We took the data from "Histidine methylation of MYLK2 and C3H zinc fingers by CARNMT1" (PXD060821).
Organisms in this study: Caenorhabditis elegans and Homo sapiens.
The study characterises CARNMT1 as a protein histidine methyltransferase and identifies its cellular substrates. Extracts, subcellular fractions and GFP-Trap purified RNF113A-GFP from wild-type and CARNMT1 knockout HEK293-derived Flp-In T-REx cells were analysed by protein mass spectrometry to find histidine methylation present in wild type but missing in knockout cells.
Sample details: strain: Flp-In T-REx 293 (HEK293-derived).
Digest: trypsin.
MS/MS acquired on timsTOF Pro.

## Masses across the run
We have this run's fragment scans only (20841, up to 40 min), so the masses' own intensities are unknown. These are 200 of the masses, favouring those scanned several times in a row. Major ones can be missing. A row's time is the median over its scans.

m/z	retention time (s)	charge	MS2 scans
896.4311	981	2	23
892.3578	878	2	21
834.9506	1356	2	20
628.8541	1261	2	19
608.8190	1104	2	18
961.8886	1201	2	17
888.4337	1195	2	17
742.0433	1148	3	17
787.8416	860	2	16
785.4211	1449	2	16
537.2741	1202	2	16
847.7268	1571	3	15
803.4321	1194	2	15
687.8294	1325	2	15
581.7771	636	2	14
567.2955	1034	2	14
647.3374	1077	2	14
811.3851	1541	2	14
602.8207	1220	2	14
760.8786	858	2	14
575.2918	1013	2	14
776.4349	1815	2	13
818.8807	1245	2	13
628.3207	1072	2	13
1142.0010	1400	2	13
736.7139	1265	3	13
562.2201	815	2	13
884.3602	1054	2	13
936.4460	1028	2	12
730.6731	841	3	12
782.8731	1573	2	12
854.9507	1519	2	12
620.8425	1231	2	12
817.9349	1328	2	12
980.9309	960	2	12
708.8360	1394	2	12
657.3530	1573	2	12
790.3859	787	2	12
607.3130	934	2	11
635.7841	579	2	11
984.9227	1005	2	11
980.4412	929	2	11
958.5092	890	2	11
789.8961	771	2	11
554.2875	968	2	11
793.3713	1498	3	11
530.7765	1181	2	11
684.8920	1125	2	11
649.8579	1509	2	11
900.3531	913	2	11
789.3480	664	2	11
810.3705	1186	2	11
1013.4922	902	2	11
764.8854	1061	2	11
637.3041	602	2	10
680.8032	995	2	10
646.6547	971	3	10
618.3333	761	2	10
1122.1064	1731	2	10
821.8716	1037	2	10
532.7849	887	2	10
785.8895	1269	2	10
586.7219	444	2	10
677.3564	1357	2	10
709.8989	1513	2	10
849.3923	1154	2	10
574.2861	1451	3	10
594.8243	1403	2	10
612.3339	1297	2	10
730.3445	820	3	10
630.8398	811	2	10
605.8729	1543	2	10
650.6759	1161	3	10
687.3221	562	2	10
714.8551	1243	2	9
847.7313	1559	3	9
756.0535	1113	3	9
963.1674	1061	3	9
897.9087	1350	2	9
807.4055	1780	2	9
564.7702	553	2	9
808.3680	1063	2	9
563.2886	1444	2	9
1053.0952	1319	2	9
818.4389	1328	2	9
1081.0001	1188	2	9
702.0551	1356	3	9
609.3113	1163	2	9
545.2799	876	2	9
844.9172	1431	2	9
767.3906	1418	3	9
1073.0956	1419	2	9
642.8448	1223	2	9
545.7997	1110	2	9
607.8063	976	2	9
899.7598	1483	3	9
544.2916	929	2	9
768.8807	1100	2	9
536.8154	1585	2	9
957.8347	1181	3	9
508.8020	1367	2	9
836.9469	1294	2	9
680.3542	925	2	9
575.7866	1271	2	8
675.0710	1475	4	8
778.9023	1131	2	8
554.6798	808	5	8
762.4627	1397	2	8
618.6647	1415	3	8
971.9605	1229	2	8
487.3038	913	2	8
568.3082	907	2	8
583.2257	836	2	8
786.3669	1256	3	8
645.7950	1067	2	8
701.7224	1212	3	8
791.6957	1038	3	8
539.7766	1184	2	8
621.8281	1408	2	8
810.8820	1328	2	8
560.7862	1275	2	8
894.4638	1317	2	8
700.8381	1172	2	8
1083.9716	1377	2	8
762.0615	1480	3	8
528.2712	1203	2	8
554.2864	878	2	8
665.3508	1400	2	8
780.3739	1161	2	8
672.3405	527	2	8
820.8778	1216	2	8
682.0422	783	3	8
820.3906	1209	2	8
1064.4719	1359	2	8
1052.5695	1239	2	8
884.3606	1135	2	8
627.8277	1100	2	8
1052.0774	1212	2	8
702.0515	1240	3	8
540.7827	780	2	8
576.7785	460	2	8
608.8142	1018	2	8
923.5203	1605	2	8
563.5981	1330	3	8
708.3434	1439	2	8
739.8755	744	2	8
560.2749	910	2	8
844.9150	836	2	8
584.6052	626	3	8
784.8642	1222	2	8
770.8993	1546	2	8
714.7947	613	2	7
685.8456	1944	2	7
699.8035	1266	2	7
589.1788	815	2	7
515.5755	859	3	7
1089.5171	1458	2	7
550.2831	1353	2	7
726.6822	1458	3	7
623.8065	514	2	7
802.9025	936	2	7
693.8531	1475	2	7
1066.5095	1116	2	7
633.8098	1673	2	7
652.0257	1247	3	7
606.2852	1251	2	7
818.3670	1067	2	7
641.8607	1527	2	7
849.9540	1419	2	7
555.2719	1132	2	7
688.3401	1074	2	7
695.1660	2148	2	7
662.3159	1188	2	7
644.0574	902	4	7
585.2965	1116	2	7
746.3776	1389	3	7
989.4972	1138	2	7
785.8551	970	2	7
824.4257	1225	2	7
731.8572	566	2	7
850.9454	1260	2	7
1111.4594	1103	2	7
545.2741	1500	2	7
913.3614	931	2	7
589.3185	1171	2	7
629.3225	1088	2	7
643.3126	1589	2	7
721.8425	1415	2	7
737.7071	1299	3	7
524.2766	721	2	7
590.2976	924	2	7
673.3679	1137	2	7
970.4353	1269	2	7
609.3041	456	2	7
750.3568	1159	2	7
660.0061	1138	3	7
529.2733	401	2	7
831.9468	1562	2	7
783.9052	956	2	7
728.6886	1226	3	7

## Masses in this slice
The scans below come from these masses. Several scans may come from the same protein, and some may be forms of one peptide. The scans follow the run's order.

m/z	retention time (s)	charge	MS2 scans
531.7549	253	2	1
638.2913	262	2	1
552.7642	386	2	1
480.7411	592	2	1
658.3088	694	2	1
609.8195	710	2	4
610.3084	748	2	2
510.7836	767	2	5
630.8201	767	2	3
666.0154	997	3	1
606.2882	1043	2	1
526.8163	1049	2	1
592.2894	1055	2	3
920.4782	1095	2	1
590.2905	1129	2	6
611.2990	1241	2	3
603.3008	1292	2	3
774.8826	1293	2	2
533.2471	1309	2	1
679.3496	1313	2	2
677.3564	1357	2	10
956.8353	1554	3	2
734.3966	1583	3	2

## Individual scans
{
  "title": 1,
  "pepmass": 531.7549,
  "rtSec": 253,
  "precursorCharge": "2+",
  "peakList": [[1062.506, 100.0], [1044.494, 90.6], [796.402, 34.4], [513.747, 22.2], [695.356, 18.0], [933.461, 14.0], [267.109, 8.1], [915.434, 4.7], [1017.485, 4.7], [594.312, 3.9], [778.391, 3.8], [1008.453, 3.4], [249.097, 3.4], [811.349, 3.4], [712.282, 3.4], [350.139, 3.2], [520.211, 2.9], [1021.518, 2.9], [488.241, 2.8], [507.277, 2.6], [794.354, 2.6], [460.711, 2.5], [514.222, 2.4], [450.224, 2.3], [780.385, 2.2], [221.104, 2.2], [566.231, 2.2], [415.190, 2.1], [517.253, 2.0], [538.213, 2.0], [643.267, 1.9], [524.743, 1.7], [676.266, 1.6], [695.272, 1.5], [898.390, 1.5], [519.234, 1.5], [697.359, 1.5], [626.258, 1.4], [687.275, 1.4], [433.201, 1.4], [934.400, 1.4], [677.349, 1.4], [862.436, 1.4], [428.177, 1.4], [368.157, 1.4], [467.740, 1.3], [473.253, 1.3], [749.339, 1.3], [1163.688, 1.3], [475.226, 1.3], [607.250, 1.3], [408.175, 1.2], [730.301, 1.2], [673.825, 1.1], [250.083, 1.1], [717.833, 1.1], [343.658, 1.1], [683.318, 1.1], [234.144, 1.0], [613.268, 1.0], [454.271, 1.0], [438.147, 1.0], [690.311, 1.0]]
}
Possible identities:
- EHTTSSSVSK: 99%
From: Spliceosome-associated protein CWC15 homolog (CWC15, Q9P013, Homo sapiens)
Peaks accounted for: 1062.506 (precursor), 796.402 (y8), 695.356 (y7), 933.461 (y9), 267.109 (b2), 594.312 (y6), 778.391 (y8-H2O), 249.097 (b2-H2O), 811.349 (b8-H2O), 712.282 (b7-H2O), 507.277 (y5), 415.190 (b8^2), 643.267 (b6), 898.390 (b9-H2O), 677.349 (y7-H2O), 368.157 (b3), 730.301 (b7), 234.144 (y2)

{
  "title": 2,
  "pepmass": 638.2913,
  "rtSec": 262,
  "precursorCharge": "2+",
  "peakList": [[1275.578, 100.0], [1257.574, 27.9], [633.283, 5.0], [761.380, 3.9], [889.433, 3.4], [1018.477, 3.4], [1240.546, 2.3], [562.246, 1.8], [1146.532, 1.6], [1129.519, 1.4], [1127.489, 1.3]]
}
Possible identities:
- EQEQKAEEER: 90%
From: Spliceosome-associated protein CWC15 homolog (CWC15, Q9P013, Homo sapiens)
Peaks accounted for: 1275.578 (precursor), 633.283 (y5), 761.380 (y6), 889.433 (y7), 1018.477 (y8), 562.246 (y4), 1146.532 (y9), 1129.519 (y9-NH3)

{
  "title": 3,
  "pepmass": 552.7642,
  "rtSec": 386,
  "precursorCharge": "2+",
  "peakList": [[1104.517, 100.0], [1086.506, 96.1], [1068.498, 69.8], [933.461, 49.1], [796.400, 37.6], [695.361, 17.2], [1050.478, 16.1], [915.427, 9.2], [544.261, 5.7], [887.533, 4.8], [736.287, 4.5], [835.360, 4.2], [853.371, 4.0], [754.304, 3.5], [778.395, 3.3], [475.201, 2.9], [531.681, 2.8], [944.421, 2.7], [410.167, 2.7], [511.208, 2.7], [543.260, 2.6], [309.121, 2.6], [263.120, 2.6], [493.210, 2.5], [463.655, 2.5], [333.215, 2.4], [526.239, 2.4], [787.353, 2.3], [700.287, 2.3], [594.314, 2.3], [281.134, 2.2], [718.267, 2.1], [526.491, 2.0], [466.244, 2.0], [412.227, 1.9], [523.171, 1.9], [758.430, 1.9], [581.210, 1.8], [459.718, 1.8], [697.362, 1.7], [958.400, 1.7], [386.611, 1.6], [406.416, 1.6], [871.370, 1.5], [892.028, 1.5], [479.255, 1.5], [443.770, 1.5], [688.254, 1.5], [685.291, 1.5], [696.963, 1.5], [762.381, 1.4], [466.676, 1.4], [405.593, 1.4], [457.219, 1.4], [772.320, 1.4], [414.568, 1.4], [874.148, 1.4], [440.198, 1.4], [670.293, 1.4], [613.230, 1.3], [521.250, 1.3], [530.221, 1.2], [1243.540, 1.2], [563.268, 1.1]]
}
Against scan 1, the neutral mass is about 42.02 Da heavier. Recurring here: that scan's y6, y7, y8 and y9. Moved by the same mass: that scan's b2 to 309.121, b3 to 410.167, b6 to 685.291, b7 to 772.320.
Possible identities:
- [Acetyl]-EHTTSSSVSK: 70%
From: Spliceosome-associated protein CWC15 homolog (CWC15, Q9P013, Homo sapiens), if the peptide is right
Peaks accounted for: 1104.517 (precursor), 933.461 (y9), 796.400 (y8), 695.361 (y7), 853.371 (b8-H2O), 754.304 (b7-H2O), 778.395 (y8-H2O), 410.167 (b3), 511.208 (b4), 309.121 (b2), 493.210 (b4-H2O), 333.215 (y3), 594.314 (y6), 958.400 (b9), 871.370 (b8), 685.291 (b6), 772.320 (b7)

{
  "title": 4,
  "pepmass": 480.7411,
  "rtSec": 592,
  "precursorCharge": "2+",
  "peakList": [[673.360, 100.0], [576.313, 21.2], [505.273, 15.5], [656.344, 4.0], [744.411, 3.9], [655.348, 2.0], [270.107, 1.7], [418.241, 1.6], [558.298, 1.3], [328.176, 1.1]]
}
Possible identities:
- [Acetyl]-SSAPASGSVR: 99%
From: tRNA pseudouridine synthase-like 1 (PUSL1, Q8N0Z8, Homo sapiens)
Peaks accounted for: 673.360 (y7), 576.313 (y6), 505.273 (y5), 656.344 (y7-NH3), 744.411 (y8), 655.348 (y7-H2O), 270.107 (b3-H2O), 418.241 (y4), 558.298 (y6-H2O), 328.176 (y7-H2O^2)

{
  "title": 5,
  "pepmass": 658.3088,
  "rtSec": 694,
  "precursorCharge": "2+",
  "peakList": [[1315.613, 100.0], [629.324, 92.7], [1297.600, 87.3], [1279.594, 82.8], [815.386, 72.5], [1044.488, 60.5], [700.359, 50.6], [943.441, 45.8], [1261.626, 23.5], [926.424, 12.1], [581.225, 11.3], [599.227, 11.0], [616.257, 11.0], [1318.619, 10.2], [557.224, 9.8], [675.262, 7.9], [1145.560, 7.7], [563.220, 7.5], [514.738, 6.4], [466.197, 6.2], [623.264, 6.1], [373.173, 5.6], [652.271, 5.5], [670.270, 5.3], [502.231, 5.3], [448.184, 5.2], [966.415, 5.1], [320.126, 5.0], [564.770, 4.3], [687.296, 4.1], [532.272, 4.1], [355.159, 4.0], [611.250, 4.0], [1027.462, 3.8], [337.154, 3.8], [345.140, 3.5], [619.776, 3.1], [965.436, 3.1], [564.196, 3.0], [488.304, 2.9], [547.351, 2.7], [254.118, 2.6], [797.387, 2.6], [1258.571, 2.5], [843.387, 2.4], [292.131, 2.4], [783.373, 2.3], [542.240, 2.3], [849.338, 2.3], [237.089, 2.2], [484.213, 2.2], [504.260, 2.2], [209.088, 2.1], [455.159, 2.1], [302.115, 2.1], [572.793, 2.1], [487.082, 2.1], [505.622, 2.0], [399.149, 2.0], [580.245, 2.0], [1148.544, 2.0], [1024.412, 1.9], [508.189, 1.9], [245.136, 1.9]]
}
Possible identities:
- [Acetyl]-QTTQDAPEEVR: 80%
From: Spliceosome-associated protein CWC15 homolog (CWC15, Q9P013, Homo sapiens), if the peptide is right
Peaks accounted for: 1315.613 (precursor), 629.324 (y5), 815.386 (y7), 1044.488 (y9), 700.359 (y6), 943.441 (y8), 926.424 (y8-NH3), 599.227 (b5-NH3), 616.257 (b5), 1145.560 (y10), 373.173 (b3), 670.270 (b6-NH3), 564.770 (y10-NH3^2), 687.296 (b6), 532.272 (y4), 355.159 (b3-H2O), 1027.462 (y9-NH3), 345.140 (int TQD), 254.118 (b2-H2O), 797.387 (y7-H2O), 484.213 (b4-NH3), 1024.412 (b9-H2O)

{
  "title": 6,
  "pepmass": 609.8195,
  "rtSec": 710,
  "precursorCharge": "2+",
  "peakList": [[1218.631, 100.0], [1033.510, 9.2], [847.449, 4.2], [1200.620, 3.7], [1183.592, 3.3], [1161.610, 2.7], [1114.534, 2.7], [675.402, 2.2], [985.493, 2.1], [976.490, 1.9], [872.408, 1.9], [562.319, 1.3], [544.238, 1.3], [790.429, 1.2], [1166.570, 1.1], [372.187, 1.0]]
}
Possible identities:
- GKGEGDLSQLSK: 99%
From: Spliceosome-associated protein CWC15 homolog (CWC15, Q9P013, Homo sapiens)
Peaks accounted for: 1218.631 (precursor), 1033.510 (y10), 847.449 (y8), 1161.610 (y11), 675.402 (y6), 985.493 (b10), 976.490 (y9), 872.408 (b9), 562.319 (y5), 544.238 (b6), 790.429 (y7), 372.187 (b4)

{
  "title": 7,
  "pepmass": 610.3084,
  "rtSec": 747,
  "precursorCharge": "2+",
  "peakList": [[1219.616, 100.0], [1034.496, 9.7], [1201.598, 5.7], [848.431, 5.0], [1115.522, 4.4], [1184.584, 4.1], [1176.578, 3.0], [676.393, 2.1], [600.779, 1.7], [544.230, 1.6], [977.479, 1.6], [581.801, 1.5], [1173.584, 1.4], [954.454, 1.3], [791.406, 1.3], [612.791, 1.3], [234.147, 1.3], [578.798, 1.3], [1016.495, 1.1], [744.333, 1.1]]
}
Against scan 6, this peptide measures about 0.98 Da heavier. Recurring here: that scan's b6. Shifted by that mass: that scan's y6 to 676.393, y7 to 791.406, y8 to 848.431, y9 to 977.479, y10 to 1034.496.
Possible identities:
- GKGEGDLSQ[Deamidated]LSK: 95%
From: Spliceosome-associated protein CWC15 homolog (CWC15, Q9P013, Homo sapiens)
Peaks accounted for: 1219.616 (precursor), 1034.496 (y10), 848.431 (y8), 676.393 (y6), 544.230 (b6), 977.479 (y9), 581.801 (y11^2), 791.406 (y7), 234.147 (y2), 1016.495 (y10-H2O)

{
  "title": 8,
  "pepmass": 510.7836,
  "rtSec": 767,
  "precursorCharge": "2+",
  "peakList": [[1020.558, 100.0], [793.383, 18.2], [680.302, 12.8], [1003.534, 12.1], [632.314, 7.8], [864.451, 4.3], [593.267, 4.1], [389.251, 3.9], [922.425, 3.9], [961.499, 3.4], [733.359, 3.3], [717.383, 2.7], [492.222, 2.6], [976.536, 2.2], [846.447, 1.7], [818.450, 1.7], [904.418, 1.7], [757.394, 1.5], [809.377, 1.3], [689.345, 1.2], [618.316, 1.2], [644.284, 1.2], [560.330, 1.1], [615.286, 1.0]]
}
Possible identities:
- RFVNDTLR: 90%
From: Spliceosome-associated protein CWC15 homolog (CWC15, Q9P013, Homo sapiens)
Peaks accounted for: 1020.558 (precursor), 632.314 (b5), 864.451 (y7), 389.251 (y3), 733.359 (b6), 717.383 (y6), 846.447 (b7), 818.450 (a7), 618.316 (y5), 615.286 (b5-NH3)

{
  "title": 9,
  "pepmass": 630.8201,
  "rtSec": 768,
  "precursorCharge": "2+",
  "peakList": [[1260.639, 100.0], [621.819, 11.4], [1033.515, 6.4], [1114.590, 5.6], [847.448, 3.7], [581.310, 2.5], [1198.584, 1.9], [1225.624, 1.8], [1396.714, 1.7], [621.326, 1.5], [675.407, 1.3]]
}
Possible identities:
- [Acetyl]-GKGEGDLSQLSK: 40%
From: Spliceosome-associated protein CWC15 homolog (CWC15, Q9P013, Homo sapiens), if the peptide is right
Peaks accounted for: 1260.639 (precursor), 621.819 (precursor-H2O^2), 1033.515 (y10), 847.448 (y8), 581.310 (y11^2), 675.407 (y6)

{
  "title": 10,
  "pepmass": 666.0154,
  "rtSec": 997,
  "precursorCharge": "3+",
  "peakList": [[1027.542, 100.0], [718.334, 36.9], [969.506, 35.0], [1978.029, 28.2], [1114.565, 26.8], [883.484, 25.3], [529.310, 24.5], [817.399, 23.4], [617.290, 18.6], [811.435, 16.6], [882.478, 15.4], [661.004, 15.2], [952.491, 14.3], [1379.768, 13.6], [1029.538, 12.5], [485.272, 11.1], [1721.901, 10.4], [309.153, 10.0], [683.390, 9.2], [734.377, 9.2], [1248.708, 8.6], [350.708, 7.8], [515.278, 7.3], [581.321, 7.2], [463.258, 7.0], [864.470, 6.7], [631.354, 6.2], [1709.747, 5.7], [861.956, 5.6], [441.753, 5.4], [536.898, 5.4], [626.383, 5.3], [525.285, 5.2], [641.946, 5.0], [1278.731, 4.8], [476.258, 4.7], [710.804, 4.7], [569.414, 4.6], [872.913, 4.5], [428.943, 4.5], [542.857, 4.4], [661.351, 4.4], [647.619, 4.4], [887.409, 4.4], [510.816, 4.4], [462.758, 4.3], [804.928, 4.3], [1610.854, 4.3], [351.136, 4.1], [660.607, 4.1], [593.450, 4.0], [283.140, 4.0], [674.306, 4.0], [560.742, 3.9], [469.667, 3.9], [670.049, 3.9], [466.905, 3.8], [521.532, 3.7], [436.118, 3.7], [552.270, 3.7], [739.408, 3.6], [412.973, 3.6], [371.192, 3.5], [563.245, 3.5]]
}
Possible identities:
- RVSVSPGQASPLVTPEESR: 90%
From: tRNA pseudouridine synthase-like 1 (PUSL1, Q8N0Z8, Homo sapiens)
Peaks accounted for: 1027.542 (y9), 718.334 (y6), 969.506 (b10), 1114.565 (y10), 529.310 (b5), 817.399 (y7), 617.290 (y5), 811.435 (b8), 882.478 (b9), 952.491 (b10-NH3), 1379.768 (b14), 309.153 (y5^2), 683.390 (b7), 734.377 (y14^2), 581.321 (b12-H2O^2), 864.470 (b9-H2O), 631.354 (b13-NH3^2), 1278.731 (b13), 476.258 (b10-H2O^2), 283.140 (int PGQ), 371.192 (int SVSP)

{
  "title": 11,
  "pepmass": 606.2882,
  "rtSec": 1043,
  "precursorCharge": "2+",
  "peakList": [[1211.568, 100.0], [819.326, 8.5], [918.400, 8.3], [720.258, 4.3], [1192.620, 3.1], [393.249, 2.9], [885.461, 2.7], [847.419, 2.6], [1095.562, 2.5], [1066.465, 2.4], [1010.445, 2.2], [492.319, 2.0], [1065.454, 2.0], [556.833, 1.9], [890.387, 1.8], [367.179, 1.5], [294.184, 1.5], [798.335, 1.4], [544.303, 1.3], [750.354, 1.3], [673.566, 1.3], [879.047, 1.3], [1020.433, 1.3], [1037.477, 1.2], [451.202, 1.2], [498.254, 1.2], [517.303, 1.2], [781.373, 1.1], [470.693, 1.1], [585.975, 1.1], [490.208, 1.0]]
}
Possible identities:
- RW[Dioxidation]DDDVVFK: 85%
From: Spliceosome-associated protein CWC15 homolog (CWC15, Q9P013, Homo sapiens) (or a close relative)
Peaks accounted for: 1211.568 (precursor), 819.326 (b6), 918.400 (b7), 720.258 (b5), 393.249 (y3), 1066.465 (b8 13C), 492.319 (y4), 1065.454 (b8), 294.184 (y2), 1037.477 (y8-H2O), 490.208 (b3)

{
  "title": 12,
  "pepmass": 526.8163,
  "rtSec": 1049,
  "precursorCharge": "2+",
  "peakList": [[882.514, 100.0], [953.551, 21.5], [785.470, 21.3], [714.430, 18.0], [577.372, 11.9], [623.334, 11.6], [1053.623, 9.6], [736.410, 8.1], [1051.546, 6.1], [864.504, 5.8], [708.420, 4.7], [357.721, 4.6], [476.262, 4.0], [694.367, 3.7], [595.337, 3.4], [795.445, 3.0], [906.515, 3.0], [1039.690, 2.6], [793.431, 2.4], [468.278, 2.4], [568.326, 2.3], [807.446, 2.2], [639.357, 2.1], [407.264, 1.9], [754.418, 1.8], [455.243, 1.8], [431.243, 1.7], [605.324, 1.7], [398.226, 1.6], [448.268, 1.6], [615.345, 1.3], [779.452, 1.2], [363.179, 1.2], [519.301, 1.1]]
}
Possible identities:
- VAPAHGLFLK: 99%
From: tRNA pseudouridine synthase-like 1 (PUSL1, Q8N0Z8, Homo sapiens)
Peaks accounted for: 882.514 (y8), 953.551 (y9), 785.470 (y7), 714.430 (y6), 577.372 (y5), 357.721 (y6^2), 476.262 (b5), 906.515 (b9), 793.431 (b8), 407.264 (y3), 455.243 (int HGLF), 448.268 (a5), 363.179 (int PAHG)

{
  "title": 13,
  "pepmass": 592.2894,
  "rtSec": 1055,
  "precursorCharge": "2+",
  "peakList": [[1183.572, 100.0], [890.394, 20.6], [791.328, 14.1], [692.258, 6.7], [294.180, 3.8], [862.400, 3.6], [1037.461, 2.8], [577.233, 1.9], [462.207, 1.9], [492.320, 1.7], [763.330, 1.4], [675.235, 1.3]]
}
Relative to scan 11, the neutral mass is about 28.00 Da lighter. Shared peaks include scan 11's y2 and y4. Shifted by that mass: that scan's b3 to 462.207, b5 to 692.258, b6 to 791.328, b7 to 890.394, b8 to 1037.461.
Possible identities:
- RW[Trp->Kynurenin]DDDVVFK: 85%
From: Spliceosome-associated protein CWC15 homolog (CWC15, Q9P013, Homo sapiens) (or a close relative)
Peaks accounted for: 1183.572 (precursor), 890.394 (b7), 791.328 (b6), 692.258 (b5), 294.180 (y2), 862.400 (a7), 1037.461 (b8), 577.233 (b4), 462.207 (b3), 492.320 (y4), 763.330 (a6), 675.235 (b5-NH3)

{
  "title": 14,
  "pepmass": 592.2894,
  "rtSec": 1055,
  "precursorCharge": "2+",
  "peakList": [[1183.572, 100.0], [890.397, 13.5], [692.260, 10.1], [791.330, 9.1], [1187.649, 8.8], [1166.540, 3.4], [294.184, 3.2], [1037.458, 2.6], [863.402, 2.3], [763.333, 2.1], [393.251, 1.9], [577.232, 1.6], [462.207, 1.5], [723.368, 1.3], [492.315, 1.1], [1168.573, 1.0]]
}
The same precursor as scan 13 and at about the same time. Shared peaks include scan 13's b3, b4, b5, b6, b7, b8, y2 and y4.
Possible identities:
- RW[Trp->Kynurenin]DDDVVFK: 85%
From: Spliceosome-associated protein CWC15 homolog (CWC15, Q9P013, Homo sapiens) (or a close relative)
Peaks accounted for: 1183.572 (precursor), 890.397 (b7), 692.260 (b5), 791.330 (b6), 294.184 (y2), 1037.458 (b8), 763.333 (a6), 393.251 (y3), 577.232 (b4), 462.207 (b3), 492.315 (y4)

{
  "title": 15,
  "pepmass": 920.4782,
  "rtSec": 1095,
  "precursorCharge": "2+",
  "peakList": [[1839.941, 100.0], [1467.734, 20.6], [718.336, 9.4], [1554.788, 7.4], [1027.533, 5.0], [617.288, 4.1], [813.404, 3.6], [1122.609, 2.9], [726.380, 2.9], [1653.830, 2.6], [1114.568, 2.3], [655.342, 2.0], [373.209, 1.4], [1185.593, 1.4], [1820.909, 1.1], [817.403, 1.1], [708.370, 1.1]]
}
Relative to scan 10, the neutral mass is about 156.08 Da lighter. Recurring here: that scan's y5, y6, y7, y9 and y10. Moved by the same mass: scan 10's b8 to 655.342 (b7 here), b9 to 726.380 (b8 here).
Possible identities:
- VSVSPGQASPLVTPEESR: 99%
From: tRNA pseudouridine synthase-like 1 (PUSL1, Q8N0Z8, Homo sapiens)
Peaks accounted for: 1839.941 (precursor), 1467.734 (y14), 718.336 (y6), 1554.788 (y15), 1027.533 (y9), 617.288 (y5), 813.404 (b9), 1122.609 (b12), 726.380 (b8), 1653.830 (y16), 1114.568 (y10), 655.342 (b7), 373.209 (b4), 1185.593 (y11), 817.403 (y7), 708.370 (b8-H2O)

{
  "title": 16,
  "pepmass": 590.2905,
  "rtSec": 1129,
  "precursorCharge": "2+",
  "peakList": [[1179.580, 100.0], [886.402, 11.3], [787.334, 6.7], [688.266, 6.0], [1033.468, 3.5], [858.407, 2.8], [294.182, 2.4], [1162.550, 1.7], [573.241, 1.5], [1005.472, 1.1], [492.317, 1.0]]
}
Against scan 13, this peptide measures about 4.00 Da lighter. Recurring here: scan 13's y2 and y4. Shifted by that mass: scan 13's b4 to 573.241, b5 to 688.266, b6 to 787.334, b7 to 886.402, b8 to 1033.468.
Possible identities:
- RWDDDVVFK: 99%
From: Spliceosome-associated protein CWC15 homolog (CWC15, Q9P013, Homo sapiens) (or a close relative)
Peaks accounted for: 1179.580 (precursor), 886.402 (b7), 787.334 (b6), 688.266 (b5), 1033.468 (b8), 858.407 (a7), 294.182 (y2), 573.241 (b4), 1005.472 (y8-H2O), 492.317 (y4)

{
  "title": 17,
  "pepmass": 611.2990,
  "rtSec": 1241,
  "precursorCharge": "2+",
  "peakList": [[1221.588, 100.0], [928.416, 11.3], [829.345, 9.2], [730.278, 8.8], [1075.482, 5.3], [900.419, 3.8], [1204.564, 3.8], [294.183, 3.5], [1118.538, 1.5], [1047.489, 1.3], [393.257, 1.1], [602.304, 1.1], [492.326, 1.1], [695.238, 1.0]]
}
Compared with scan 16, the neutral mass is about 42.02 Da heavier. Shared peaks include that scan's y2 and y4. Shifted by that mass: that scan's b5 to 730.278, b6 to 829.345, b7 to 928.416, b8 to 1075.482.
Possible identities:
- [Acetyl]-RWDDDVVFK: 70%
From: Spliceosome-associated protein CWC15 homolog (CWC15, Q9P013, Homo sapiens) (or a close relative), if the peptide is right
Peaks accounted for: 1221.588 (precursor), 928.416 (b7), 829.345 (b6), 730.278 (b5), 1075.482 (b8), 900.419 (a7), 294.183 (y2), 1047.489 (a8), 393.257 (y3), 602.304 (precursor-H2O^2), 492.326 (y4)

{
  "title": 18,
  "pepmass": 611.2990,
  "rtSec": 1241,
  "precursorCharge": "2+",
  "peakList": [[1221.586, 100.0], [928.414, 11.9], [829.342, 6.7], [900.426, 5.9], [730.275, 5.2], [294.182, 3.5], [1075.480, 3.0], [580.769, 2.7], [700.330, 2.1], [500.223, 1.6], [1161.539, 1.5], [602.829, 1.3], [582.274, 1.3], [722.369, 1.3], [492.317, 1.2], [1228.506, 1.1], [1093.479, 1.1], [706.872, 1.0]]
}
Compared with scan 16, this peptide measures about 42.02 Da heavier. Shared peaks include scan 16's y2 and y4. Shifted by that mass: scan 16's b5 to 730.275, b6 to 829.342, b7 to 928.414, b8 to 1075.480.
Possible identities:
- [Acetyl]-RWDDDVVFK: 80%
From: Spliceosome-associated protein CWC15 homolog (CWC15, Q9P013, Homo sapiens) (or a close relative), if the peptide is right
Peaks accounted for: 1221.586 (precursor), 928.414 (b7), 829.342 (b6), 730.275 (b5), 294.182 (y2), 1075.480 (b8), 500.223 (b3), 722.369 (y6), 492.317 (y4)

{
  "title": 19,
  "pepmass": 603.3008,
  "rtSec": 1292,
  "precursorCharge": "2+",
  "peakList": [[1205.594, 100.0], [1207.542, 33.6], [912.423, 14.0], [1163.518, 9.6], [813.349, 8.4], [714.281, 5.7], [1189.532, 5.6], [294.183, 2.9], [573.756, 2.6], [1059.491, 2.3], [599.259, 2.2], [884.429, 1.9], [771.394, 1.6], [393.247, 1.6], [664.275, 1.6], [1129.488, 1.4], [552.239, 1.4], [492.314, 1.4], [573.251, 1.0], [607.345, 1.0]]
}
Compared with scan 16, the neutral mass is about 26.02 Da heavier. The peaks in common include that scan's y2 and y4. Moved by the same mass: scan 16's b4 to 599.259, b5 to 714.281, b6 to 813.349, b7 to 912.423, b8 to 1059.491.
Possible identities:
- [Delta:H(2)C(2)]-RWDDDVVFK: 75%
From: Spliceosome-associated protein CWC15 homolog (CWC15, Q9P013, Homo sapiens) (or a close relative), if the peptide is right
Peaks accounted for: 1205.594 (precursor), 912.423 (b7), 813.349 (b6), 714.281 (b5), 294.183 (y2), 1059.491 (b8), 599.259 (b4), 884.429 (a7), 393.247 (y3), 492.314 (y4), 607.345 (y5)

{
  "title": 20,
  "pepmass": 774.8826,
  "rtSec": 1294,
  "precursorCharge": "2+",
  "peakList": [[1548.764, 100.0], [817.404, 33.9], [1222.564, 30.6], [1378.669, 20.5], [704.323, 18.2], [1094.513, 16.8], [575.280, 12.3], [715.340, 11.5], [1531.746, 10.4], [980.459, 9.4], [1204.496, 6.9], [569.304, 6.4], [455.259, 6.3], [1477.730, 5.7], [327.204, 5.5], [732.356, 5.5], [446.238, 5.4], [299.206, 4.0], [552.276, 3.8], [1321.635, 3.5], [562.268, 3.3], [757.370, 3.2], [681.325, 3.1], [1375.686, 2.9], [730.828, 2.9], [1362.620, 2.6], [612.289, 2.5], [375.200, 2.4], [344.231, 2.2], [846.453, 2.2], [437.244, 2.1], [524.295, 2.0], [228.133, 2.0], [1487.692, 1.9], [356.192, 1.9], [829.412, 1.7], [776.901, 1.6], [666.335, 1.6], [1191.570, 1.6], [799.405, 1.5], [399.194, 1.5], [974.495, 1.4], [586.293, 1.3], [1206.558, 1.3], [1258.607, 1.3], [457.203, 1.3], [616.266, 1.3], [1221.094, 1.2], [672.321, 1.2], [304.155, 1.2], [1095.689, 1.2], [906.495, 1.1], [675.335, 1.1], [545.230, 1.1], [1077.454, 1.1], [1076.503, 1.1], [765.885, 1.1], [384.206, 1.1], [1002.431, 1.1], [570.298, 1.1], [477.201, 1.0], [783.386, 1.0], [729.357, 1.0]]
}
Possible identities:
- AVGVQNYLEEAAER: 99%
From: tRNA pseudouridine synthase-like 1 (PUSL1, Q8N0Z8, Homo sapiens)
Peaks accounted for: 1548.764 (precursor), 817.404 (y7), 1222.564 (y10), 1378.669 (y12), 704.323 (y6), 1094.513 (y9), 575.280 (y5), 715.340 (b7-NH3), 980.459 (y8), 569.304 (b6), 455.259 (b5), 1477.730 (y13), 327.204 (b4), 732.356 (b7), 446.238 (y4), 299.206 (a4), 552.276 (b6-NH3), 1321.635 (y11), 681.325 (y12-NH3^2), 375.200 (y3), 437.244 (b5-H2O), 228.133 (b3), 799.405 (y7-H2O), 974.495 (b9), 1076.503 (y9-H2O), 765.885 (precursor-H2O^2)

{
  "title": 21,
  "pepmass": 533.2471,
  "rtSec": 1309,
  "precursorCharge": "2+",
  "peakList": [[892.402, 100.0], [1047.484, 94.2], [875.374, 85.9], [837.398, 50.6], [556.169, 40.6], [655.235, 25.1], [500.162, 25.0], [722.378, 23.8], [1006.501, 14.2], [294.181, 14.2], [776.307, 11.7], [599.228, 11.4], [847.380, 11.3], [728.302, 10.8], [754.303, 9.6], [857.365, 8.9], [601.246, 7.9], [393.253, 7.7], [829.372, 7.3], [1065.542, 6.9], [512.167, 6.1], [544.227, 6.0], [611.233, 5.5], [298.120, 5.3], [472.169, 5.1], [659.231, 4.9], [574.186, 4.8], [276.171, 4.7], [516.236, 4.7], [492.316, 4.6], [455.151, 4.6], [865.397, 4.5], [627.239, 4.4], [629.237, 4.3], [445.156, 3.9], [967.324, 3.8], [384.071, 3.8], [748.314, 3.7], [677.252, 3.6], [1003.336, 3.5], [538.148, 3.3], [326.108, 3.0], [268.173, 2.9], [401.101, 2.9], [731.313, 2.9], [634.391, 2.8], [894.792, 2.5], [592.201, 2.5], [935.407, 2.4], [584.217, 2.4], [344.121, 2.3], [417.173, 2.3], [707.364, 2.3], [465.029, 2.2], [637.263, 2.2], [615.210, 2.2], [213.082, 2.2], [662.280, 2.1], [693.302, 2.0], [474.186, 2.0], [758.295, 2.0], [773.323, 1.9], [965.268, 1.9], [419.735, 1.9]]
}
Against scan 16, this peptide measures about 114.09 Da lighter. Shared peaks include that scan's y2 and y4. Shifted by that mass: that scan's b5 to 574.186 (b4 here).
Possible identities:
- [Acetyl]-WDDDVVFK: 90%
From: Spliceosome-associated protein CWC15 homolog (CWC15, Q9P013, Homo sapiens) (or a close relative)
Peaks accounted for: 837.398 (y7), 556.169 (b4-H2O), 655.235 (b5-H2O), 722.378 (y6), 294.181 (y2), 754.303 (b6-H2O), 393.253 (y3), 574.186 (b4), 276.171 (y2-H2O), 492.316 (y4), 445.156 (int DDDV), 326.108 (b2-H2O), 344.121 (b2)

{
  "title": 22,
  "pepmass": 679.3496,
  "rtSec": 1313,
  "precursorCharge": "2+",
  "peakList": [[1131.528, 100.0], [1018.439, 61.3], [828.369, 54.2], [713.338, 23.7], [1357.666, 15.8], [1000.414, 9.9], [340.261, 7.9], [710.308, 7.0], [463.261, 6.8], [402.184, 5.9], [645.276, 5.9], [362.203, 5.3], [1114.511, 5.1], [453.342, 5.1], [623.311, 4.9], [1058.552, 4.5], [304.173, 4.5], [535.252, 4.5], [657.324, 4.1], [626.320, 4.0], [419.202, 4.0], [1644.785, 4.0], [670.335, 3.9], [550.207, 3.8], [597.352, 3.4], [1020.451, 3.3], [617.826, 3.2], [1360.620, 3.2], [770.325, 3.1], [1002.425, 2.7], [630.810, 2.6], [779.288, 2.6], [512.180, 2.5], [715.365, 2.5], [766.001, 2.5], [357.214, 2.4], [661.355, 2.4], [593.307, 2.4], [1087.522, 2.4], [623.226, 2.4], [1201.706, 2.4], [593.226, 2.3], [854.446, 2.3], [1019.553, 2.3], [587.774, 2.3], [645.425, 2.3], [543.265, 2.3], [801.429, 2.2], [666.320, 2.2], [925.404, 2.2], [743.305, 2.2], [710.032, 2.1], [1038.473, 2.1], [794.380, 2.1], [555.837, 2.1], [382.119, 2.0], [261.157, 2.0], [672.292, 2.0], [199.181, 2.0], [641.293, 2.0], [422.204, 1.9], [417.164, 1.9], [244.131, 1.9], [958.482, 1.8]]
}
Possible identities:
- LIIW[Trp->Kynurenin]DSYTTNK: 90%
From: Guanine nucleotide-binding protein G(I)/G(S)/G(T) subunit beta-2 (GNB2, P62879, Homo sapiens) (or a close relative)
Peaks accounted for: 1131.528 (y9), 1018.439 (y8), 828.369 (y7), 713.338 (y6), 340.261 (b3), 362.203 (y3), 1114.511 (y9-NH3), 626.320 (y5), 670.335 (precursor-H2O^2), 261.157 (y2), 199.181 (a2), 244.131 (y2-NH3)

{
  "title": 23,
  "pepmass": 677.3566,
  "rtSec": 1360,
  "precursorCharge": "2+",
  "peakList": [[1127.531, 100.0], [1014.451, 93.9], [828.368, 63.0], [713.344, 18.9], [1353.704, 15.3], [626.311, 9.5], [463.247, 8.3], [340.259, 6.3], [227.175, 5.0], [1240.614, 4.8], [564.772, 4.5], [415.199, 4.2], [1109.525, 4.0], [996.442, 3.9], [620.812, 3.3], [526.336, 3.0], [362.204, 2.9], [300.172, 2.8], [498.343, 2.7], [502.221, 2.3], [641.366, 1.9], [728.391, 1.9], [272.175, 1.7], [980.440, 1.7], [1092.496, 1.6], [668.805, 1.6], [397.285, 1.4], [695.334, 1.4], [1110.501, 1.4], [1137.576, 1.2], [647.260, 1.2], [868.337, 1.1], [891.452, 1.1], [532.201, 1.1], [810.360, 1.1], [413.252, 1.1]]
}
Against scan 22, this peptide measures about 3.99 Da lighter. Recurring here: scan 22's b3, y3, y5, y6 and y7. Moved by the same mass: scan 22's y8 to 1014.451, y9 to 1127.531.
Possible identities:
- LIIWDSYTTNK: 99%
From: Guanine nucleotide-binding protein G(I)/G(S)/G(T) subunit beta-2 (GNB2, P62879, Homo sapiens) (or a close relative)
Peaks accounted for: 1127.531 (y9), 1014.451 (y8), 828.368 (y7), 713.344 (y6), 1353.704 (precursor), 626.311 (y5), 463.247 (y4), 340.259 (b3), 227.175 (b2), 1240.614 (y10), 1109.525 (y9-H2O), 996.442 (y8-H2O), 620.812 (y10^2), 526.336 (b4), 362.204 (y3), 498.343 (a4), 641.366 (b5), 728.391 (b6), 695.334 (y6-H2O), 1110.501 (y9-NH3), 891.452 (b7), 810.360 (y7-H2O), 413.252 (int IIW)

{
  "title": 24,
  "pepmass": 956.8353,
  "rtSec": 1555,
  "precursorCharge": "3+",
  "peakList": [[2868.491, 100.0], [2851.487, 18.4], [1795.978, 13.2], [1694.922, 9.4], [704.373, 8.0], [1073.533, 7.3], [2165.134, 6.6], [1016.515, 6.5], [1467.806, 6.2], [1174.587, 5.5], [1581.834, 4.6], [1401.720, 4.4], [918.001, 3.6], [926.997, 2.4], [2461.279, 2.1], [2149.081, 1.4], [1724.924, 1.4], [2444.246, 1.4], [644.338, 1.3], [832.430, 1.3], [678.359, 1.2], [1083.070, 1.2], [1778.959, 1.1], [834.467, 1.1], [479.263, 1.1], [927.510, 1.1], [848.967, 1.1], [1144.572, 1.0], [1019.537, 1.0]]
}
Possible identities:
- IRM[Oxidation]ENILSGNPLLNLTGPSQPQANFK: 90%
From: Spliceosome-associated protein CWC15 homolog (CWC15, Q9P013, Homo sapiens)
Peaks accounted for: 2868.491 (precursor), 1795.978 (b16), 1694.922 (b15), 704.373 (y6), 1073.533 (y10), 2165.134 (b20), 1016.515 (y9), 1467.806 (b13), 1174.587 (y11), 1581.834 (b14), 1401.720 (y13), 918.001 (b17-H2O^2), 926.997 (b17^2), 2461.279 (b23), 1724.924 (y16), 2444.246 (b23-NH3), 644.338 (y12^2), 832.430 (y7), 1083.070 (b20^2), 1778.959 (b16-NH3), 479.263 (y4), 1144.572 (b10)

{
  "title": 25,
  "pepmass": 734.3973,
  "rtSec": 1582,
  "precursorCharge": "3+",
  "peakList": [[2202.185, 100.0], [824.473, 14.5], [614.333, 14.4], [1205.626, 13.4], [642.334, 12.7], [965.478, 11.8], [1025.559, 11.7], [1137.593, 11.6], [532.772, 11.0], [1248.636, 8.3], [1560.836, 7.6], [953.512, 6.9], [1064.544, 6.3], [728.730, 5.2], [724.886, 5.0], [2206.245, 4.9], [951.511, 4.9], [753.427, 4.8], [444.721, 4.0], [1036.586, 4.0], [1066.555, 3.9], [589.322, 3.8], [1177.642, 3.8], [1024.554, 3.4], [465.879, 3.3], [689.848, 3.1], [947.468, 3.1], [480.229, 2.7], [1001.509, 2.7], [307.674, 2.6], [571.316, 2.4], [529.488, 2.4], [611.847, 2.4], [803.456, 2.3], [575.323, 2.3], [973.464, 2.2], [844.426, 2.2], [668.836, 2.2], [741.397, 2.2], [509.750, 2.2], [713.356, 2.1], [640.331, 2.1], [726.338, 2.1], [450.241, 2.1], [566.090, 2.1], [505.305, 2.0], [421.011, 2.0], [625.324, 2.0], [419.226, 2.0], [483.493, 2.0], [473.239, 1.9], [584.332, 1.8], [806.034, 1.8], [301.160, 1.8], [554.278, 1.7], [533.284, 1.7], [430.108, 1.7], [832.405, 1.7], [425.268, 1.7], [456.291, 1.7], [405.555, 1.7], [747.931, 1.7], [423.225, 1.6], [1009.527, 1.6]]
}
Possible identities:
- SGRPPFPPEVLAEALNTHLR: 90%
From: tRNA pseudouridine synthase-like 1 (PUSL1, Q8N0Z8, Homo sapiens)
Peaks accounted for: 824.473 (y7), 642.334 (b6), 965.478 (b9), 532.772 (b10^2), 953.512 (y8), 1064.544 (b10), 728.730 (precursor-NH3^3), 724.886 (b14^2), 753.427 (y6), 589.322 (b11^2), 1177.642 (b11), 1024.554 (y9), 947.468 (b9-H2O), 301.160 (b3), 425.268 (y3), 423.225 (int PPEV)

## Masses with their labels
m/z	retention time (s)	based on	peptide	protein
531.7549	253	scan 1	EHTTSSSVSK	CWC15
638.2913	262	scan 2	EQEQKAEEER	CWC15
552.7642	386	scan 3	[Acetyl]-EHTTSSSVSK (uncertain)	CWC15, if the peptide is right
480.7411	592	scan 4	[Acetyl]-SSAPASGSVR	PUSL1
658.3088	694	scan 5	[Acetyl]-QTTQDAPEEVR (uncertain)	CWC15, if the peptide is right
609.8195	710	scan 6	GKGEGDLSQLSK	CWC15
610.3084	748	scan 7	GKGEGDLSQ[Deamidated]LSK	CWC15
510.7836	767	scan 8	RFVNDTLR	CWC15
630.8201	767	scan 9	[Acetyl]-GKGEGDLSQLSK (only a guess)	CWC15, if the peptide is right
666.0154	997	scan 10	RVSVSPGQASPLVTPEESR	PUSL1
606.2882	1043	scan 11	RW[Dioxidation]DDDVVFK	CWC15 (or a close relative)
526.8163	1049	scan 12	VAPAHGLFLK	PUSL1
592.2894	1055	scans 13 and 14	RW[Trp->Kynurenin]DDDVVFK	CWC15 (or a close relative)
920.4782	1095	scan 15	VSVSPGQASPLVTPEESR	PUSL1
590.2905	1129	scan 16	RWDDDVVFK	CWC15 (or a close relative)
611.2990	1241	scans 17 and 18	[Acetyl]-RWDDDVVFK (uncertain)	CWC15 (or a close relative), if the peptide is right
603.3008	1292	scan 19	[Delta:H(2)C(2)]-RWDDDVVFK (uncertain)	CWC15 (or a close relative), if the peptide is right
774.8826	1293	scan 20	AVGVQNYLEEAAER	PUSL1
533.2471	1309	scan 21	[Acetyl]-WDDDVVFK	CWC15 (or a close relative)
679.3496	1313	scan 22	LIIW[Trp->Kynurenin]DSYTTNK	GNB2 (or a close relative)
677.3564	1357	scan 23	LIIWDSYTTNK	GNB2 (or a close relative)
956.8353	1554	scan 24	IRM[Oxidation]ENILSGNPLLNLTGPSQPQANFK	CWC15
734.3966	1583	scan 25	SGRPPFPPEVLAEALNTHLR	PUSL1

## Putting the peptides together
- Scans 1, 2, 6, 7, 8, 11, 13, 14, 16, 21 and 24: 7 peptides of Spliceosome-associated protein CWC15 homolog (CWC15, Q9P013, Homo sapiens). These scans cover residues 17-28, 82-91, 148-183, 187-195 and 209-216 of its 229 residues. 2 of the peptides could also come from a close relative. Scans 3, 5, 9, 17, 18 and 19 may belong here too.
- Scans 4, 10, 12, 15, 20 and 25: 6 peptides of tRNA pseudouridine synthase-like 1 (PUSL1, Q8N0Z8, Homo sapiens). These scans cover residues 2-11, 37-50, 84-103, 197-215 and 271-280 of its 303 residues.